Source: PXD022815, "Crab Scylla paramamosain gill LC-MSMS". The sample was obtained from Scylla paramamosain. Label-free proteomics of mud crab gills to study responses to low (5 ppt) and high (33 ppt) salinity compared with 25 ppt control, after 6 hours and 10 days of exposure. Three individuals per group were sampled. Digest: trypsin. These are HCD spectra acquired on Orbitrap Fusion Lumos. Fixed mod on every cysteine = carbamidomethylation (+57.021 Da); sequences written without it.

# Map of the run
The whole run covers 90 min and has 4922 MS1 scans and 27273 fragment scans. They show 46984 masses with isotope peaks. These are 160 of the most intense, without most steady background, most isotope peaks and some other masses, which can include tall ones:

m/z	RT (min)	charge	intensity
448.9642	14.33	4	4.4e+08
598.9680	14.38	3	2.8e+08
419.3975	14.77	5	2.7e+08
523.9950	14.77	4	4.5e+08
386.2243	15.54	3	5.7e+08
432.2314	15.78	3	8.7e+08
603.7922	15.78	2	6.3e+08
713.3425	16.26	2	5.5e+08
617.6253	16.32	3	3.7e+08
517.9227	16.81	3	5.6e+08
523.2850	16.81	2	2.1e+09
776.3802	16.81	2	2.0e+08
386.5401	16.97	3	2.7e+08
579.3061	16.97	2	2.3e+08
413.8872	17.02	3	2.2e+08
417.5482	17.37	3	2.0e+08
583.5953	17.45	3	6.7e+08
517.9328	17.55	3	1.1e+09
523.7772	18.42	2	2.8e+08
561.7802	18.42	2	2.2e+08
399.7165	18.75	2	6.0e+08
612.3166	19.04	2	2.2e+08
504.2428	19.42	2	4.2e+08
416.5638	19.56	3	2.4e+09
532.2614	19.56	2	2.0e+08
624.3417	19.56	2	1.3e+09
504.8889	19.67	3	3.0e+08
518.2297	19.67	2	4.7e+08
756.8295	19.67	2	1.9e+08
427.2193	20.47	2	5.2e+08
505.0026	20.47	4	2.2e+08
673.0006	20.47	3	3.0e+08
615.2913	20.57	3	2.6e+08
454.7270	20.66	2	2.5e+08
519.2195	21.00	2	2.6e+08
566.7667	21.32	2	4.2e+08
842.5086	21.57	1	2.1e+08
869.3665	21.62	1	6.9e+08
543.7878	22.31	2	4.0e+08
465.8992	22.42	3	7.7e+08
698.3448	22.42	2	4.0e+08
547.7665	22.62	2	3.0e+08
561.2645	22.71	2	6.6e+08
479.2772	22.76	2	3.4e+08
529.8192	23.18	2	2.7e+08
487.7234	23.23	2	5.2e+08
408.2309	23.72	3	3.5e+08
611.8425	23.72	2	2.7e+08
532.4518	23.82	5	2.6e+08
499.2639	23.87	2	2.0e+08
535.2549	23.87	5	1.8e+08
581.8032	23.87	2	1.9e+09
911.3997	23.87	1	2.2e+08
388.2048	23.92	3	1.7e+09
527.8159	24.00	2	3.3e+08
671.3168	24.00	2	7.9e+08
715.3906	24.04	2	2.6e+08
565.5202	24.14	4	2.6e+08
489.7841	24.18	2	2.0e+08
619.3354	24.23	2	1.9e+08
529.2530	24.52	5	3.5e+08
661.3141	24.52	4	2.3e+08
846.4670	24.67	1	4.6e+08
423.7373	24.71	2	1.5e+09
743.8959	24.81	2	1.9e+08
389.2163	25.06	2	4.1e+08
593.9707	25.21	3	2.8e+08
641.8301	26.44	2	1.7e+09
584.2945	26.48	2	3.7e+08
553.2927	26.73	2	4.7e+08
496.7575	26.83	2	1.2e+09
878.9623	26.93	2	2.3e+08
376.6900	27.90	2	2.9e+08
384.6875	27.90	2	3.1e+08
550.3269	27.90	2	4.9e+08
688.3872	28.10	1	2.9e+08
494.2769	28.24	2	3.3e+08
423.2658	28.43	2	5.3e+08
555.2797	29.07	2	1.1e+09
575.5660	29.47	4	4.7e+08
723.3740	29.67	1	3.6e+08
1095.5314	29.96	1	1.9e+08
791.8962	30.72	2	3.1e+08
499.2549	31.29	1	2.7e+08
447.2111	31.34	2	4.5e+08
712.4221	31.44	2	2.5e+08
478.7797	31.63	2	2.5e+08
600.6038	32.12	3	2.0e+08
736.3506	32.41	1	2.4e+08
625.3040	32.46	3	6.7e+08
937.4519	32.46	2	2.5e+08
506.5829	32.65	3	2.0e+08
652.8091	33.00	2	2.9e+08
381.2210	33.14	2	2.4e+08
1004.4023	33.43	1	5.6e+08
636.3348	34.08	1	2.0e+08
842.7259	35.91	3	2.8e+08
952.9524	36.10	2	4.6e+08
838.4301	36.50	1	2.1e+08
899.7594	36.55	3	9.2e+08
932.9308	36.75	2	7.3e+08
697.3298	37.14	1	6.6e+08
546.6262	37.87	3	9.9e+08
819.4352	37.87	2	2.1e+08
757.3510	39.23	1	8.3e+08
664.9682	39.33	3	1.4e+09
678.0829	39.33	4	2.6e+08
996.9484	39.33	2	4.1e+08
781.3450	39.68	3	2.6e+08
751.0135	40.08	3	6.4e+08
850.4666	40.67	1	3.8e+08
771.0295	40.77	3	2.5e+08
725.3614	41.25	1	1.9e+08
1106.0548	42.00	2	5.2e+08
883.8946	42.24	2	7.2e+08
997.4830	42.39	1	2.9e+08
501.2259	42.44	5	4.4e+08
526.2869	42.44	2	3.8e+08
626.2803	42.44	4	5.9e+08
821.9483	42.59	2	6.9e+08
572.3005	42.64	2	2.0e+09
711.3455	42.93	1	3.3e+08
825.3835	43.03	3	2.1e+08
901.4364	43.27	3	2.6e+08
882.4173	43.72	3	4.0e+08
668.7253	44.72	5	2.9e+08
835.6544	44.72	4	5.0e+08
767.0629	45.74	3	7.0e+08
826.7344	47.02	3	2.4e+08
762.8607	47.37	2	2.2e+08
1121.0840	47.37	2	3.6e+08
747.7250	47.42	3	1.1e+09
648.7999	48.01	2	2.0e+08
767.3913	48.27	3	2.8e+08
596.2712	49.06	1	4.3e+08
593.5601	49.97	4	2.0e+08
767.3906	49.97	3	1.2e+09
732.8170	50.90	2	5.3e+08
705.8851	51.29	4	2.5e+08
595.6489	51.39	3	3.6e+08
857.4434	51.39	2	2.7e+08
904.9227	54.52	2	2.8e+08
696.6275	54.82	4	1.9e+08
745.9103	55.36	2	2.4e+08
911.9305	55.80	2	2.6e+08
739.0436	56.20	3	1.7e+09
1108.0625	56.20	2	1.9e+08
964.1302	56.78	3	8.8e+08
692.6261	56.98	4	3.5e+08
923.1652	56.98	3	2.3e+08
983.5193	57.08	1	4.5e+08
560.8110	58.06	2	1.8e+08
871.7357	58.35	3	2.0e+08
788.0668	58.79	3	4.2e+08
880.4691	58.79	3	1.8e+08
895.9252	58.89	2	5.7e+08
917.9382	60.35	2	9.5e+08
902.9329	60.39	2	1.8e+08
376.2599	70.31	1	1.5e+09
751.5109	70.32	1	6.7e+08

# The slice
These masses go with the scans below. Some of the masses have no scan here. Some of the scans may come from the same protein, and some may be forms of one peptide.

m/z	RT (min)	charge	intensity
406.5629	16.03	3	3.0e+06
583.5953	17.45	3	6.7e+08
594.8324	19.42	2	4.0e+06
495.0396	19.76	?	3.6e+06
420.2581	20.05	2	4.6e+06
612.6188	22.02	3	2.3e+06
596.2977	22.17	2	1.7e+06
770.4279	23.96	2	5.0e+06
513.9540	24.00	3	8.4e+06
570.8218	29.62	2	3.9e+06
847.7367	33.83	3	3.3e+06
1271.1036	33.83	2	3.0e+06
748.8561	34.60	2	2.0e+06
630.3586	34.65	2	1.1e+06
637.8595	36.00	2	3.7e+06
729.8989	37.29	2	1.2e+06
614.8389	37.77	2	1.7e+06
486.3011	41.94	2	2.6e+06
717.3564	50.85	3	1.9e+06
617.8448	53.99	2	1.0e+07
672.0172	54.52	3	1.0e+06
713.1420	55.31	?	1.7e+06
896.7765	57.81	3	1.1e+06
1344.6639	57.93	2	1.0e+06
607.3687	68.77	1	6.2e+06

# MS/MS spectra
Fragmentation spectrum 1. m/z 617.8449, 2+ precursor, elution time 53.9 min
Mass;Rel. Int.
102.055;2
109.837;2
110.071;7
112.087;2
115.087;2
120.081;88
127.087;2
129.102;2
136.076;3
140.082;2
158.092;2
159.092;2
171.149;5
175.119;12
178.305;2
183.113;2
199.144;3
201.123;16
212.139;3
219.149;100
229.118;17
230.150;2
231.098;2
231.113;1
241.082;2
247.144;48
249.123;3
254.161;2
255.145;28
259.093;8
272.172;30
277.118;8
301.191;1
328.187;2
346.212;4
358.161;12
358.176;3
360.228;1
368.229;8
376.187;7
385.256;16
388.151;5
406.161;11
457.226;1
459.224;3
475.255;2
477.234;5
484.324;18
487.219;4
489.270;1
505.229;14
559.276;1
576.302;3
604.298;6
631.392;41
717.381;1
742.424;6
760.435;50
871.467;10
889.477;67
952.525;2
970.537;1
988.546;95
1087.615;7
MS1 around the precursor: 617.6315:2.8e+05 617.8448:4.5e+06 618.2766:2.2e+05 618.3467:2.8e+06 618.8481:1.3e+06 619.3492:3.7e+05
Rank 1: FVVEEFVLPR (99%)
Annotated peaks:
175.119  y1
272.172  y2
385.256  y3
484.324  y4
631.392  y5
760.435  y6
889.477  y7
988.546  y8
1087.615  y9
247.144  b2
346.212  b3
475.255  b4
604.298  b5
158.092  y1-NH3
254.161  y2-H2O
255.145  y2-NH3
368.229  y3-NH3
742.424  y6-H2O
871.467  y7-H2O
970.537  y8-H2O
219.149  a2
576.302  a5
171.149  VV-CO internal
199.144  VV internal
201.123  VE-CO internal
229.118  VE internal
231.098  EE-CO internal
241.082  EE-H2O internal
249.123  EF-CO internal
259.093  EE internal
277.118  EF internal
328.187  VVE internal
358.161  VEE internal
358.176  EFV-H2O internal
360.228  FVL internal
376.187  EFV internal
388.151  EEF-H2O internal
406.161  EEF internal
457.226  VVEE internal
489.270  EFVL internal
505.229  VEEF internal
102.055  imm. E
112.087  imm. R-NH3
120.081  imm. F

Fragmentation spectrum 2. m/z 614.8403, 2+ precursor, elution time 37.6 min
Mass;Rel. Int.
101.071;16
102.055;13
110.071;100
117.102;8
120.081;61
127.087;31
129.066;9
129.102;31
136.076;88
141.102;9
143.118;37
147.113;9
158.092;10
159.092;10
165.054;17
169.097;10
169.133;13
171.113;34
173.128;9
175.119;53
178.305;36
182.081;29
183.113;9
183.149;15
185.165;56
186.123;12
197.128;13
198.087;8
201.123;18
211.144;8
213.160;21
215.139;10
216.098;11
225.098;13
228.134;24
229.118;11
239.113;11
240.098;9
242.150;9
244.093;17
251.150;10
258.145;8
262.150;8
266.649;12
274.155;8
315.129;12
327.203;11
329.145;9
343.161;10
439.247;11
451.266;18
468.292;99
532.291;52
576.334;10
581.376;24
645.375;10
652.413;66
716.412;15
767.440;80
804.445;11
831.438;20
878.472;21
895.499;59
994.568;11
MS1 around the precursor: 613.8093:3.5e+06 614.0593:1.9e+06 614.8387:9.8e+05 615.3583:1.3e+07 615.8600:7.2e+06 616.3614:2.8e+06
Rank 1: GLVQDALPIM(ox)R (90%)
Annotated peaks:
175.119  y1
532.291  y4
645.375  y5
716.412  y6
831.438  y7
171.113  b2
158.092  y1-NH3
468.292  y4-CH4SO
581.376  y5-CH4SO
652.413  y6-CH4SO
767.440  y7-CH4SO
895.499  y8-CH4SO
994.568  y9-CH4SO
143.118  a2
101.071  imm. Q

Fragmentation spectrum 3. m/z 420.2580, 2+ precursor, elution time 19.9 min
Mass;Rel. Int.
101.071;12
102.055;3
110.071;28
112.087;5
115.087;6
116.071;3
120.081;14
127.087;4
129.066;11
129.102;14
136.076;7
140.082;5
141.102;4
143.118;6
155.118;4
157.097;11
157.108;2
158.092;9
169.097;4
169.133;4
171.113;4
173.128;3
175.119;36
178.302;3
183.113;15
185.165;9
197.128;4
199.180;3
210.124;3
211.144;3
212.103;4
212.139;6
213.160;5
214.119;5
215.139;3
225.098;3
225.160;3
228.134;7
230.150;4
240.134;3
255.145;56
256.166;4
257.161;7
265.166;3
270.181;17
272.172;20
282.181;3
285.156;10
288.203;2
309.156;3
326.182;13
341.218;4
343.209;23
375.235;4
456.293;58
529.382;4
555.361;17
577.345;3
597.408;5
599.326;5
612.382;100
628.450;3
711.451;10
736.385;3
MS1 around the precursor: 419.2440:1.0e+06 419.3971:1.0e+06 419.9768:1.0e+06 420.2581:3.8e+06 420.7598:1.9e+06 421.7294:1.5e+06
Rank 1: GAVGVLAPR (98%)
Annotated peaks:
175.119  y1
272.172  y2
343.209  y3
456.293  y4
555.361  y5
612.382  y6
711.451  y7
129.066  b2
228.134  b3
285.156  b4
157.108  y1-H2O
158.092  y1-NH3
255.145  y2-NH3
326.182  y3-NH3
210.124  b3-H2O
101.071  a2
257.161  a4
129.102  VG-CO internal
141.102  AP-CO internal
143.118  AV-CO internal
157.097  VG internal
169.097  AP internal
171.113  AV internal
185.165  VL-CO internal
213.160  VL internal
256.166  VGV internal
270.181  GVL internal
282.181  LAP internal
341.218  GVLA internal
112.087  imm. R-NH3

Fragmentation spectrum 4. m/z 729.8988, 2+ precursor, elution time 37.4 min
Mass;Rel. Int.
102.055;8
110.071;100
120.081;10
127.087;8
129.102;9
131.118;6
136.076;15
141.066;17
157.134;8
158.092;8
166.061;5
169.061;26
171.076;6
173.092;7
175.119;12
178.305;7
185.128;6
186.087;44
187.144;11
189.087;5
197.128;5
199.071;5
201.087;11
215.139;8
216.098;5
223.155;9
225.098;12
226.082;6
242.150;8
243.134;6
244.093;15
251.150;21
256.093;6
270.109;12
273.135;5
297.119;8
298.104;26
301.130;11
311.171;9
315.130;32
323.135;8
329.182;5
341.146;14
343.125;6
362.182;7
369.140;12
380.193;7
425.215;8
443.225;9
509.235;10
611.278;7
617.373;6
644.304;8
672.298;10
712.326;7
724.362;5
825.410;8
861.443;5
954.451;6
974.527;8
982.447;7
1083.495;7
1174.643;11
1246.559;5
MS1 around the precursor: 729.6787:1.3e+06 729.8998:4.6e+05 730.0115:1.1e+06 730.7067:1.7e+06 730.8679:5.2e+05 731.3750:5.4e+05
Rank 1: no confident match

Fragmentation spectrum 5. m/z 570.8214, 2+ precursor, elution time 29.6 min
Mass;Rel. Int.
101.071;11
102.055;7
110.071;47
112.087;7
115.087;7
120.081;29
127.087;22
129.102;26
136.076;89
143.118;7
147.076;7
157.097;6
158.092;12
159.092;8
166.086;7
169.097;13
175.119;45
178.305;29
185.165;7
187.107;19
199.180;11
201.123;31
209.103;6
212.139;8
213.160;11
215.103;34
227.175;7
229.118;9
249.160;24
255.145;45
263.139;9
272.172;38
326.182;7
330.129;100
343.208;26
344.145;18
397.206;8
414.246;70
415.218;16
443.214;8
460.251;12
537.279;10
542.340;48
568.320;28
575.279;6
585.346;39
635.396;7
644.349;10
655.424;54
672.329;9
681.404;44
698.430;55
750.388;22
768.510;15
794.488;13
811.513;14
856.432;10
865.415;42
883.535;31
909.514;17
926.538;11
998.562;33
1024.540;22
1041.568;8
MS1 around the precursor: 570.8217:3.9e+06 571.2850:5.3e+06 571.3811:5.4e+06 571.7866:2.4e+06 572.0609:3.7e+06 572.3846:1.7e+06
Rank 1: VDDILK(carb)AAPR (90%)
Annotated peaks:
175.119  y1
272.172  y2
343.208  y3
414.246  y4
585.346  y5
698.430  y6
811.513  y7
926.538  y8
1041.568  y9
215.103  b2
330.129  b3
443.214  b4
158.092  y1-NH3
255.145  y2-NH3
326.182  y3-NH3
568.320  y5-NH3
681.404  y6-NH3
794.488  y7-NH3
909.514  y8-NH3
1024.540  y9-NH3
187.107  a2
415.218  a4
169.097  AP internal
199.180  IL-CO internal
201.123  DI-CO internal
227.175  IL internal
229.118  DI internal
344.145  DDI internal
112.087  imm. R-NH3

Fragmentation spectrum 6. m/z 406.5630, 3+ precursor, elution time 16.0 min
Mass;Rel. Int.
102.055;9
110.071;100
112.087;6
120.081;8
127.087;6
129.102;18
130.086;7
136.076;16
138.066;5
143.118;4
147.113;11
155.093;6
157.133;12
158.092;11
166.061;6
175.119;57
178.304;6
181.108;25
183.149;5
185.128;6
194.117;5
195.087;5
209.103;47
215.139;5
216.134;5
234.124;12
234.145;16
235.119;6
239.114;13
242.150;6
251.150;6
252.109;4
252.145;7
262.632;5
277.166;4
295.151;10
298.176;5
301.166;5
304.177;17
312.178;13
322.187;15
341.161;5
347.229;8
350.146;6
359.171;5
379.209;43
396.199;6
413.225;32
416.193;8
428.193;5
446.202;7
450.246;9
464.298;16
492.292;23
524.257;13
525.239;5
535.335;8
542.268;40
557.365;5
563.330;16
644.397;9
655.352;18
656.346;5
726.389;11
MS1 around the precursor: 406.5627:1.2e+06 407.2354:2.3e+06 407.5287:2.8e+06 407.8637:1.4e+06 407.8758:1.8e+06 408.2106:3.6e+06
Rank 1: HAIGIALETHR (99%)
Annotated peaks:
175.119  y1
312.178  y2
413.225  y3
542.268  y4
655.352  y5
726.389  y6
209.103  b2
322.187  b3
379.209  b4
492.292  b5
563.330  b6
158.092  y1-NH3
295.151  y2-NH3
396.199  y3-NH3
524.257  y4-H2O
525.239  y4-NH3
262.632  y4-H2O^2
304.177  b3-H2O
181.108  a2
464.298  a5
535.335  a6
157.133  AI-CO internal
185.128  AI internal
239.114  TH internal
242.150  AIG internal
102.055  imm. E
110.071  imm. H
112.087  imm. R-NH3

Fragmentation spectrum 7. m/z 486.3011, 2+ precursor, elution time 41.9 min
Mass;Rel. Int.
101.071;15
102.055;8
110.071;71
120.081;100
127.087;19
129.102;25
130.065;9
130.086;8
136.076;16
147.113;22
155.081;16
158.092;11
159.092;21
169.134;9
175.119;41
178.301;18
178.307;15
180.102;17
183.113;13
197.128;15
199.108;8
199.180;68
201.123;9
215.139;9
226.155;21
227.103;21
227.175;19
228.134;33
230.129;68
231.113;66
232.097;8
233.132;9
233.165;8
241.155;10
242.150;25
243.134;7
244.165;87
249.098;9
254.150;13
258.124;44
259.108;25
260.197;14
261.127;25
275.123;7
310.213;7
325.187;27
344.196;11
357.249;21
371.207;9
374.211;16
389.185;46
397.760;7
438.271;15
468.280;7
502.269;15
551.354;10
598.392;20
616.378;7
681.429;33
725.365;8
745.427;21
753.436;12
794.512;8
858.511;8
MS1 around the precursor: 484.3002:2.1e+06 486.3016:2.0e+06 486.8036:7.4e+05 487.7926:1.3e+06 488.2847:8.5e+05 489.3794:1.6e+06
Rank 1: LLM(ox)LQLPK (99%)
Annotated peaks:
147.113  y1
244.165  y2
357.249  y3
598.392  y5
745.427  y6
858.511  y7
227.175  b2
374.211  b3
129.102  y1-H2O
130.086  y1-NH3
226.155  y2-H2O
468.280  y4-NH3
681.429  y6-CH4SO
794.512  y7-CH4SO
310.213  b3-CH4SO
551.354  b5-CH4SO
199.180  a2
389.185  M(ox)LQ internal
502.269  LM(ox)LQ internal
101.071  imm. Q

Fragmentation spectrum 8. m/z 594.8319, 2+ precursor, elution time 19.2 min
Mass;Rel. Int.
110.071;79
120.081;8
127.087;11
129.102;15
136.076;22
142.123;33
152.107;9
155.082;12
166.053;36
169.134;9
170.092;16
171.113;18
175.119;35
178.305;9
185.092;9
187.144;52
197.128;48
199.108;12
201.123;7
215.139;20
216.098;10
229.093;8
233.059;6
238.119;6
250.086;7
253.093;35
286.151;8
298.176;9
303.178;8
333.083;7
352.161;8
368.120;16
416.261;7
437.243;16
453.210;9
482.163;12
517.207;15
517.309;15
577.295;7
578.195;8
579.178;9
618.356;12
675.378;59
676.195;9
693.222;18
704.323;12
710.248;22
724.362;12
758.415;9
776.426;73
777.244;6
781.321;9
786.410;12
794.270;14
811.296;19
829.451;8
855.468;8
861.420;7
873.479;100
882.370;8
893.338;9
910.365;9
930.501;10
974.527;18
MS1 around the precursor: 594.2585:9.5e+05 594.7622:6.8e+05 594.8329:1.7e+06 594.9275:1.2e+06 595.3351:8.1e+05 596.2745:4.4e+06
Rank 1: LTTPTGTTIQR (99%)
Annotated peaks:
175.119  y1
303.178  y2
416.261  y3
517.309  y4
618.356  y5
675.378  y6
776.426  y7
873.479  y8
437.243  y8^2
974.527  y9
215.139  b2
286.151  y2-NH3
758.415  y7-H2O
855.468  y8-H2O
197.128  b2-H2O
298.176  b3-H2O
187.144  a2
171.113  TP-CO internal
199.108  TP internal

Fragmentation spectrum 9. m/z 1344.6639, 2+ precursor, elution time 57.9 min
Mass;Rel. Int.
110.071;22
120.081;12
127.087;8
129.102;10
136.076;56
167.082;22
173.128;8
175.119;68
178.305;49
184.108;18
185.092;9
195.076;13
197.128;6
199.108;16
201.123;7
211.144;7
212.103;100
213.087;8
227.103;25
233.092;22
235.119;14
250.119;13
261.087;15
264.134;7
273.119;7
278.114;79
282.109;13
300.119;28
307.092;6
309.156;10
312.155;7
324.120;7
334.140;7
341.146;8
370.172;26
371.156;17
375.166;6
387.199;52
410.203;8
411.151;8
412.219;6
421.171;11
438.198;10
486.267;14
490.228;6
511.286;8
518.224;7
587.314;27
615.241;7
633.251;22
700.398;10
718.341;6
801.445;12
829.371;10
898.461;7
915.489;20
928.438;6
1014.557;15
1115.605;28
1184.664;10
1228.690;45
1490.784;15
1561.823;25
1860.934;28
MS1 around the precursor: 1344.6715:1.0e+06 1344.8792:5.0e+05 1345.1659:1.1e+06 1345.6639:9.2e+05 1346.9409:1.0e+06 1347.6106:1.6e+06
Rank 1: YNIPNPEPSDAFDLTVNTITVPDR (99%)
Annotated peaks:
175.119  y1
387.199  y3
486.267  y4
587.314  y5
700.398  y6
801.445  y7
915.489  y8
1014.557  y9
1115.605  y10
1228.690  y11
1490.784  y13
1561.823  y14
1860.934  y17
278.114  b2
273.119  y2-NH3
370.172  y3-NH3
898.461  y8-NH3
261.087  b2-NH3
250.119  a2
167.082  PS-H2O internal
173.128  TV-CO internal
184.108  PN-CO internal
185.092  PS internal
197.128  VP internal
199.108  PE-CO internal
201.123  TV internal
211.144  IP internal
212.103  PN internal
213.087  PD internal
227.103  PE internal
282.109  PSD-H2O internal
300.119  PSD internal
309.156  PNP internal
312.155  VPD internal
334.140  DAF internal
341.146  NPE internal
371.156  PSDA internal
421.171  SDAF internal
438.198  PNPE internal
518.224  PSDAF internal
633.251  PSDAFD internal
120.081  imm. F
136.076  imm. Y

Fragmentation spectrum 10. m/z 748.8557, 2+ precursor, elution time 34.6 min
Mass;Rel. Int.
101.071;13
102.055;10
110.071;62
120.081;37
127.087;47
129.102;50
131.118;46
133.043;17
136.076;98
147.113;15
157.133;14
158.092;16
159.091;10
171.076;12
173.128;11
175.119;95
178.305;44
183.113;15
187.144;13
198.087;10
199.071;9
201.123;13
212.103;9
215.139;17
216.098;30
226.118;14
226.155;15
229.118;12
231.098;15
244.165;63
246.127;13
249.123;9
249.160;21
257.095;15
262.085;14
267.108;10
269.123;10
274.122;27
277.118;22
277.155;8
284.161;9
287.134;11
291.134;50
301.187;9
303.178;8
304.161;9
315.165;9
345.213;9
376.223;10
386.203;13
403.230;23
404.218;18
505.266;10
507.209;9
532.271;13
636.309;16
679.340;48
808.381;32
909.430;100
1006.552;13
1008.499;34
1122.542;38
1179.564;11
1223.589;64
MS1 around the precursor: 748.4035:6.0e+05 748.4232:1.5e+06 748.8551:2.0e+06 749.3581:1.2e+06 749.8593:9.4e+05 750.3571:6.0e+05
Rank 1: LCTNVTEFEVER (99%)
Annotated peaks:
175.119  y1
304.161  y2
403.230  y3
532.271  y4
679.340  y5
808.381  y6
909.430  y7
1008.499  y8
1122.542  y9
1223.589  y10
274.122  b2
158.092  y1-NH3
287.134  y2-NH3
386.203  y3-NH3
246.127  a2
315.165  TNV internal
507.209  TEFE internal
102.055  imm. E
120.081  imm. F
133.043  imm. C(cam)

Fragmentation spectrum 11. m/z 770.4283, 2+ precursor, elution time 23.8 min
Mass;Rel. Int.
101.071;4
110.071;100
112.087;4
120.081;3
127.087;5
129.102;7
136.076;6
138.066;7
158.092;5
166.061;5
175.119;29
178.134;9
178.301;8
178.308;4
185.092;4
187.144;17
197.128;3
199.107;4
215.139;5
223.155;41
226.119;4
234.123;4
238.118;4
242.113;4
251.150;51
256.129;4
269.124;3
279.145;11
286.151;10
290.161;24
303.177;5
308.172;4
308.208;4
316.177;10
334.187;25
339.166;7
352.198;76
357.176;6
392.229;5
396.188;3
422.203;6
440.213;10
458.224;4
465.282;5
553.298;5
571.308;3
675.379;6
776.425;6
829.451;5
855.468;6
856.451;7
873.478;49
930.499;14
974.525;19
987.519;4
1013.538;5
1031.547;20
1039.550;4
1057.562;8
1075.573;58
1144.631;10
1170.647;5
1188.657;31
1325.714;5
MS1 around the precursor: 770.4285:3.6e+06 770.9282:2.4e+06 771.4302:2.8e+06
Against scan 8, this peptide measures about 351.19 Da heavier. Shared peaks include that scan's y1, y2, y6, y7, y8 and y9.
Rank 1: TIHLTTPTGTTIQR (99%)
Annotated peaks:
175.119  y1
303.177  y2
675.379  y6
776.425  y7
873.478  y8
974.525  y9
1075.573  y10
1188.657  y11
1325.714  y12
215.139  b2
352.198  b3
465.282  b4
158.092  y1-NH3
286.151  y2-NH3
855.468  y8-H2O
856.451  y8-NH3
1057.562  y10-H2O
1170.647  y11-H2O
197.128  b2-H2O
334.187  b3-H2O
187.144  a2
199.107  TP internal
223.155  IH-CO internal
238.118  PTG-H2O internal
251.150  IH internal
256.129  PTG internal
357.176  TPTG internal
458.224  PTGTT internal
571.308  PTGTTI internal
101.071  imm. Q
110.071  imm. H
112.087  imm. R-NH3

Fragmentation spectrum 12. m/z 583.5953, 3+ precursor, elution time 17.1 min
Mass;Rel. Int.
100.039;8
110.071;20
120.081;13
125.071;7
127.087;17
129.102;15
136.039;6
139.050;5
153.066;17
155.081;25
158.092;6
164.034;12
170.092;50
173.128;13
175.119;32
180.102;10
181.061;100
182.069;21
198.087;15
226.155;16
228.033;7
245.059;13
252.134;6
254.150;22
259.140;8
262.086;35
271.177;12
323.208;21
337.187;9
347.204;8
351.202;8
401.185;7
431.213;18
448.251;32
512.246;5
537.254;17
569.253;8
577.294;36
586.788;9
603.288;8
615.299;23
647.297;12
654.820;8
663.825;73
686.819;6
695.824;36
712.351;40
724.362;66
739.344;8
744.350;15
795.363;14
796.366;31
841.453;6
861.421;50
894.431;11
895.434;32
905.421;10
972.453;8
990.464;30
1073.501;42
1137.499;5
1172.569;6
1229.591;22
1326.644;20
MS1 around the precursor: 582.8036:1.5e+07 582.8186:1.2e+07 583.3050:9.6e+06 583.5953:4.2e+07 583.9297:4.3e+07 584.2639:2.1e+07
Rank 1: no confident match

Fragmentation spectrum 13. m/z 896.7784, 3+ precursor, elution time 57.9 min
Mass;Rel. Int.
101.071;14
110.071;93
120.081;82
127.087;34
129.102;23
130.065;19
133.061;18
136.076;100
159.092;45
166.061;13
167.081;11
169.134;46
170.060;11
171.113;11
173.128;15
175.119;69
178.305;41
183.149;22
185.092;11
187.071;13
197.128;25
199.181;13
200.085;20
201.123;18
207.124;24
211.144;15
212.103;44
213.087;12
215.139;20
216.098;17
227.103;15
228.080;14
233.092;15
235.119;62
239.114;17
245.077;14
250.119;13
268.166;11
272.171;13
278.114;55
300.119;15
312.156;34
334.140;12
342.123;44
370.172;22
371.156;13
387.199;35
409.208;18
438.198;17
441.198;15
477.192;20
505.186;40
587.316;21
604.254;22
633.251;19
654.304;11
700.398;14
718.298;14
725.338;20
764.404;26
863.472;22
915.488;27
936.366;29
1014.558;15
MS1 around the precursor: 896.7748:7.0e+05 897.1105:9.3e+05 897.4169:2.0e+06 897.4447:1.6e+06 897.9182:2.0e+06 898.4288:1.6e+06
The same neutral mass as scan 9, in a different charge state and at about the same time. The peaks in common include that scan's b2, y1, y3, y5, y6, y8 and y9.
Rank 1: YNIPNPEPSDAFDLTVNTITVPDR (90%)
Annotated peaks:
175.119  y1
387.199  y3
587.316  y5
700.398  y6
915.488  y8
1014.558  y9
278.114  b2
370.172  y3-NH3
250.119  a2
300.119  PSD internal
312.156  VPD internal
334.140  DAF internal
371.156  PSDA internal
438.198  PNPE internal
633.251  PSDAFD internal
120.081  imm. F
136.076  imm. Y

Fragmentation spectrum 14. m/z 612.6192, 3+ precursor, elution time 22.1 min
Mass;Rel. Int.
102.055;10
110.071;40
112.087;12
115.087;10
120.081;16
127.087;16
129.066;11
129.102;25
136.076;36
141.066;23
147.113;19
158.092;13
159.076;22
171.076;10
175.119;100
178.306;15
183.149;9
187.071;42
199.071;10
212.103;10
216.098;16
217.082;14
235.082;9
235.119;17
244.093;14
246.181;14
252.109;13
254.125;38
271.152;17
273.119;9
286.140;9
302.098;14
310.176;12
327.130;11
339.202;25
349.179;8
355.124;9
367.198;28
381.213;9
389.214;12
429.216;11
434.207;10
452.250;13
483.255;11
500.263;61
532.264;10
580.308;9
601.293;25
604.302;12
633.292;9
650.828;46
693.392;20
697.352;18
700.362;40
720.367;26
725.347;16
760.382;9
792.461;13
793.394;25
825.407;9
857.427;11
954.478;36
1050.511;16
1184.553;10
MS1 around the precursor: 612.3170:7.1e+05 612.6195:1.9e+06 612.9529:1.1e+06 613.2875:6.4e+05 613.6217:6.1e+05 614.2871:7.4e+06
Rank 1: ADGEVVSDM(ox)RELEVDR (90%)
Annotated peaks:
175.119  y1
389.214  y3
760.382  y6
532.264  y8^2
633.292  y10^2
187.071  b2
244.093  b3
158.092  y1-NH3
273.119  y2-NH3
500.263  y8-CH4SO^2
601.293  y10-CH4SO^2
355.124  b4-H2O
159.076  a2
216.098  a3
286.140  GEV internal
302.098  DGE internal
102.055  imm. E
112.087  imm. R-NH3

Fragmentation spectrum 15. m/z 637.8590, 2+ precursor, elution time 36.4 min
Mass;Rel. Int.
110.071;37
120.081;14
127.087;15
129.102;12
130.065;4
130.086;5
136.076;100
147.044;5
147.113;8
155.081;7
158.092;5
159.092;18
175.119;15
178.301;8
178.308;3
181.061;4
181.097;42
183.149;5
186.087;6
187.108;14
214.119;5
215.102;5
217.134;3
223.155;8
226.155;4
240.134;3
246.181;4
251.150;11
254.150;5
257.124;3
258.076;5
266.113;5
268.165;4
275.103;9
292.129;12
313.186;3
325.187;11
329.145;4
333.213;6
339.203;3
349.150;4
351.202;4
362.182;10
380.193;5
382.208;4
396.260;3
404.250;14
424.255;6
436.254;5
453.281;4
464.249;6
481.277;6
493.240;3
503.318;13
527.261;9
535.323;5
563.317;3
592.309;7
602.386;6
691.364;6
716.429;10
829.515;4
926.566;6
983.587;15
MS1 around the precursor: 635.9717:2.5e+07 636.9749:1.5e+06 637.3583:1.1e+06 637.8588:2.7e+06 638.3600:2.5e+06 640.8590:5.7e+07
Rank 1: YQGPLNVVASVK (99%)
Annotated peaks:
147.113  y1
246.181  y2
333.213  y3
404.250  y4
503.318  y5
602.386  y6
716.429  y7
829.515  y8
926.566  y9
983.587  y10
292.129  b2
349.150  b3
129.102  y1-H2O
130.086  y1-NH3
275.103  b2-NH3
268.165  GPL internal
313.186  NVV internal
325.187  PLN internal
382.208  GPLN internal
424.255  PLNV internal
136.076  imm. Y

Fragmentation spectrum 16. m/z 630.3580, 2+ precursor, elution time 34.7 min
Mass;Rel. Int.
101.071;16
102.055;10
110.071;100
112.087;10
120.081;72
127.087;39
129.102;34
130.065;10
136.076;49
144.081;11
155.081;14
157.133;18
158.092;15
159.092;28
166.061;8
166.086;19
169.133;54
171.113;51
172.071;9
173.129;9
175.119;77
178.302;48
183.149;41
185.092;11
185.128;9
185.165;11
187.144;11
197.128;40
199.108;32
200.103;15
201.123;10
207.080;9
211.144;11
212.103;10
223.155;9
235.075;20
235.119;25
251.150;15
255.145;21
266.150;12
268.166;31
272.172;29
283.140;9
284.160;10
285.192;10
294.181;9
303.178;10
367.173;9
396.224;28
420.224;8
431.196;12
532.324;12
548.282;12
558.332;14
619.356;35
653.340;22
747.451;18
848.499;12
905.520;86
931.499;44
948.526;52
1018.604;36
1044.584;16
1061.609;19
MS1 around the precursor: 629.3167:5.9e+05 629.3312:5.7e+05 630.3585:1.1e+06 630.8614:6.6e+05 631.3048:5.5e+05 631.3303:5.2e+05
Rank 1: no peptide assigned

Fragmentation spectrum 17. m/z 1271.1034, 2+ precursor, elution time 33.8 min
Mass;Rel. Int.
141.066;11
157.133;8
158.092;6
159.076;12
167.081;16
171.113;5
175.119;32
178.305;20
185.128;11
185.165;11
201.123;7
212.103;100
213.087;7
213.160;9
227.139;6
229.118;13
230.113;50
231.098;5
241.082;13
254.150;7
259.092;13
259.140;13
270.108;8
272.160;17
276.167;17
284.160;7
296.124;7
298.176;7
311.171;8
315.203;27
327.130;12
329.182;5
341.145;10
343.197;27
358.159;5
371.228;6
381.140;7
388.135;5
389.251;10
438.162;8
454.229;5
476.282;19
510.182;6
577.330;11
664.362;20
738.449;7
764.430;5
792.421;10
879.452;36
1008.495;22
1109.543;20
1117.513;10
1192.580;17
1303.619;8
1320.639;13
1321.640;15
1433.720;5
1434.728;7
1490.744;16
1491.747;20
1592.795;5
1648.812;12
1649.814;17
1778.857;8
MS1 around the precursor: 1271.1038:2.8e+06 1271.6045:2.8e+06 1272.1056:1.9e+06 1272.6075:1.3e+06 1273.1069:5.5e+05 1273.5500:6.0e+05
Rank 1: ASALVEEEGTGLQM(ox)TESQSTSITR (99%)
Annotated peaks:
175.119  y1
276.167  y2
389.251  y3
476.282  y4
577.330  y5
664.362  y6
792.421  y7
879.452  y8
1008.495  y9
1109.543  y10
159.076  b2
230.113  b3
343.197  b4
158.092  y1-NH3
259.140  y2-NH3
1192.580  y11-CH4SO
1320.639  y12-CH4SO
1433.720  y13-CH4SO
1490.744  y14-CH4SO
1648.812  y16-CH4SO
141.066  b2-H2O
212.103  b3-H2O
315.203  a4
157.133  AL-CO internal
171.113  GL internal
185.128  AL internal
185.165  LV-CO internal
201.123  SI internal
213.087  TE-H2O internal
213.160  LV internal
229.118  VE internal
231.098  TE internal
241.082  EE-H2O internal
254.150  SAL-H2O internal
259.092  EE internal
272.160  SAL internal
329.182  GTGL internal
358.159  VEE internal
371.228  SALV internal
388.135  EEE internal
1321.640  y12-CH4SO isotope
1434.728  y13-CH4SO isotope
1491.747  y14-CH4SO isotope
1649.814  y16-CH4SO isotope

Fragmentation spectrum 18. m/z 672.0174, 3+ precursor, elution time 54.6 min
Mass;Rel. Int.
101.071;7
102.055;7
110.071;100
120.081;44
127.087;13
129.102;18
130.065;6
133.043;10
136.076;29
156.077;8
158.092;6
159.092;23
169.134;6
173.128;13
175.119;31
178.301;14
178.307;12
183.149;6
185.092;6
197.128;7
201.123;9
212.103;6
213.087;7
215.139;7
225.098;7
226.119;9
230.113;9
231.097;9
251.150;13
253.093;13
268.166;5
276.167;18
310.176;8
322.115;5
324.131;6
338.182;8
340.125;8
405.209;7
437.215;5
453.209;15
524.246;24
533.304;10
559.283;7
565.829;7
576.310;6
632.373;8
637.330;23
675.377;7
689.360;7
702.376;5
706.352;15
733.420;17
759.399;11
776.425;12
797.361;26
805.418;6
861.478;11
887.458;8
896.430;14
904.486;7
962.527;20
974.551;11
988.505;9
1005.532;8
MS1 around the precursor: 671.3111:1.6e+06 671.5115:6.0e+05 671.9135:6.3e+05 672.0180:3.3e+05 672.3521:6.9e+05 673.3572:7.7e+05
Rank 1: SLHDALCVLTQTVK(carb)ETR (90%)
Annotated peaks:
175.119  y1
276.167  y2
405.209  y3
576.310  y4
675.377  y5
776.425  y6
904.486  y7
1005.532  y8
689.360  y11^2
201.123  b2
338.182  b3
453.209  b4
524.246  b5
637.330  b6
797.361  b7
896.430  b8
805.418  b14^2
158.092  y1-NH3
559.283  y4-NH3
759.399  y6-NH3
887.458  y7-NH3
988.505  y8-NH3
173.128  a2
197.128  LT-H2O internal
212.103  TQ-H2O internal
213.087  ET-H2O internal
215.139  LT internal
225.098  HD-CO internal
230.113  TQ internal
231.097  ET internal
251.150  LH internal
253.093  HD internal
324.131  HDA internal
437.215  LHDA internal
101.071  imm. Q
102.055  imm. E
110.071  imm. H
133.043  imm. C(cam)

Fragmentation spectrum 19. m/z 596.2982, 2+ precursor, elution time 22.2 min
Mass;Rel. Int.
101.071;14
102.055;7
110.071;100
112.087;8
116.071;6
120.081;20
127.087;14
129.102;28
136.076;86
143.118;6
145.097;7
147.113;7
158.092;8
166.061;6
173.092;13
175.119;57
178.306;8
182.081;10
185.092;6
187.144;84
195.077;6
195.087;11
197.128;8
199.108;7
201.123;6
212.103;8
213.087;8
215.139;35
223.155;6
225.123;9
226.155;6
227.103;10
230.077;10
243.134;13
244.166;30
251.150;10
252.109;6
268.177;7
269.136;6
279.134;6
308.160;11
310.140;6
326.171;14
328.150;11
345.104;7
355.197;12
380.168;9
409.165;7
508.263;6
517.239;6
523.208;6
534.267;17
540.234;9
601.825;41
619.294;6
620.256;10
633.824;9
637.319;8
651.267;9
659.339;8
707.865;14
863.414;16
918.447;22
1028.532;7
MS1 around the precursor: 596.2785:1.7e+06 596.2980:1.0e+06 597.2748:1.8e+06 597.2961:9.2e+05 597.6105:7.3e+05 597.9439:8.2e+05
Rank 1: TLNPETYEPK (85%); alternatively other (15%)
Annotated peaks:
147.113  y1
244.166  y2
637.319  y5
863.414  y7
215.139  b2
129.102  y1-H2O
226.155  y2-H2O
355.197  y3-H2O
197.128  b2-H2O
187.144  a2
310.140  PET-H2O internal
328.150  PET internal
620.256  PETYE internal
102.055  imm. E
136.076  imm. Y

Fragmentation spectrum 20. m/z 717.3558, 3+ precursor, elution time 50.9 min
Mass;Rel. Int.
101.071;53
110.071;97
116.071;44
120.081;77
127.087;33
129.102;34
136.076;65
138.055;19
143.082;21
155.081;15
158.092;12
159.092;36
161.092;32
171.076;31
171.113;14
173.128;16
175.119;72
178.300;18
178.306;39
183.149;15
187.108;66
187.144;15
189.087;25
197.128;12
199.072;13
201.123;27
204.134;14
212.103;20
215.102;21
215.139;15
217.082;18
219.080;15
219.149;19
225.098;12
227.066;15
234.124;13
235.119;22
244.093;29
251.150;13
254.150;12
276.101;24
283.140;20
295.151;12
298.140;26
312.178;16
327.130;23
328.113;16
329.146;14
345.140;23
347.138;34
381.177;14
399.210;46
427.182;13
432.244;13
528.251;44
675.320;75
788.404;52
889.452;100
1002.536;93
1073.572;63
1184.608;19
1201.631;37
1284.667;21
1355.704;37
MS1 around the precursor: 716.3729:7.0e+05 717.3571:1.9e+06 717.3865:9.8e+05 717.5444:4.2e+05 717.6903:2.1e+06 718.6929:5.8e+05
Rank 1: STQDTVVAM(ox)QALTLFESHR (99%)
Annotated peaks:
175.119  y1
312.178  y2
399.210  y3
528.251  y4
675.320  y5
788.404  y6
889.452  y7
1002.536  y8
1073.572  y9
1201.631  y10
189.087  b2
158.092  y1-NH3
295.151  y2-NH3
1184.608  y10-NH3
1284.667  y11-CH4SO
1355.704  y12-CH4SO
171.076  b2-H2O
161.092  a2
171.113  VA internal
173.128  TV-CO internal
187.144  LT-CO internal
197.128  LT-H2O internal
199.072  DT-H2O internal
201.123  TV internal
215.139  LT internal
217.082  DT internal
219.080  AM(ox) internal
225.098  SH internal
244.093  QD internal
276.101  M(ox)Q internal
327.130  TQD-H2O internal
345.140  TQD internal
347.138  AM(ox)Q internal
101.071  imm. Q
110.071  imm. H
120.081  imm. F

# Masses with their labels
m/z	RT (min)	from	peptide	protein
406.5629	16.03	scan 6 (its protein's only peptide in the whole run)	HAIGIALETHR	26S proteasome non-ATPase regulatory subunit 1 (A0AAW0U7H2) (rests on one peptide)
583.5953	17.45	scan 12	unlabelled	-
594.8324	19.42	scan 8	LTTPTGTTIQR	a2m
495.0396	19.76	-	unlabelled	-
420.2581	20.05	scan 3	GAVGVLAPR	Uncharacterized protein (A0AAW0SFV1)
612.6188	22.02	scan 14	ADGEVVSDM(ox)RELEVDR	a2m
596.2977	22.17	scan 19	TLNPETYEPK	a2m
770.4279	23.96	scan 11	TIHLTTPTGTTIQR	a2m
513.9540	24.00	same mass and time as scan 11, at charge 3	TIHLTTPTGTTIQR	a2m
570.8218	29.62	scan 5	VDDILK(carb)AAPR	T-complex protein 1 subunit beta (A0AAW0SX82)
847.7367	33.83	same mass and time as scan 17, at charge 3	ASALVEEEGTGLQM(ox)TESQSTSITR	a2m
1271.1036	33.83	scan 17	ASALVEEEGTGLQM(ox)TESQSTSITR	a2m
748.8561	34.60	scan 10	LCTNVTEFEVER	Mitochondrial-processing peptidase subunit beta (A0AAW0UGF3)
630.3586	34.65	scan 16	unlabelled	-
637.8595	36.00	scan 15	YQGPLNVVASVK	a2m
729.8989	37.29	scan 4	unlabelled	-
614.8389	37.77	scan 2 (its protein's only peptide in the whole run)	GLVQDALPIM(ox)R	Alpha-macroglobulin receptor-binding domain-containing protein (A0AAW0SN28) (rests on one peptide)
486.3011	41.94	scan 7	LLM(ox)LQLPK	Uncharacterized protein (A0AAW0SFV1)
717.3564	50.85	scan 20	STQDTVVAM(ox)QALTLFESHR	a2m
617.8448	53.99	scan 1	FVVEEFVLPR	a2m
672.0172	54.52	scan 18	SLHDALCVLTQTVK(carb)ETR	T-complex protein 1 subunit beta (A0AAW0SX82)
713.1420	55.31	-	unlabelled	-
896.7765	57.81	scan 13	YNIPNPEPSDAFDLTVNTITVPDR	a2m
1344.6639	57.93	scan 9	YNIPNPEPSDAFDLTVNTITVPDR	a2m
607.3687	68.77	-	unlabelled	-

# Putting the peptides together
- Scans 1, 8, 9, 11, 13, 14, 15, 17, 19 and 20: 9 peptides of Alpha-2-macroglobulin (a2m, S6DEP8). These scans cover residues 208-231, 314-337, 544-559, 1248-1257, 1277-1307 and 1355-1378 of its 1495 residues.
- Scans 3 and 7: 2 peptides of Uncharacterized protein (O3P69_017381, A0AAW0SFV1). These scans cover residues 125-132 and 188-196 of its 544 residues.
- Scans 5 and 18: 2 peptides of T-complex protein 1 subunit beta (O3P69_019306, A0AAW0SX82). These scans cover residues 377-393 and 505-514 of its 523 residues.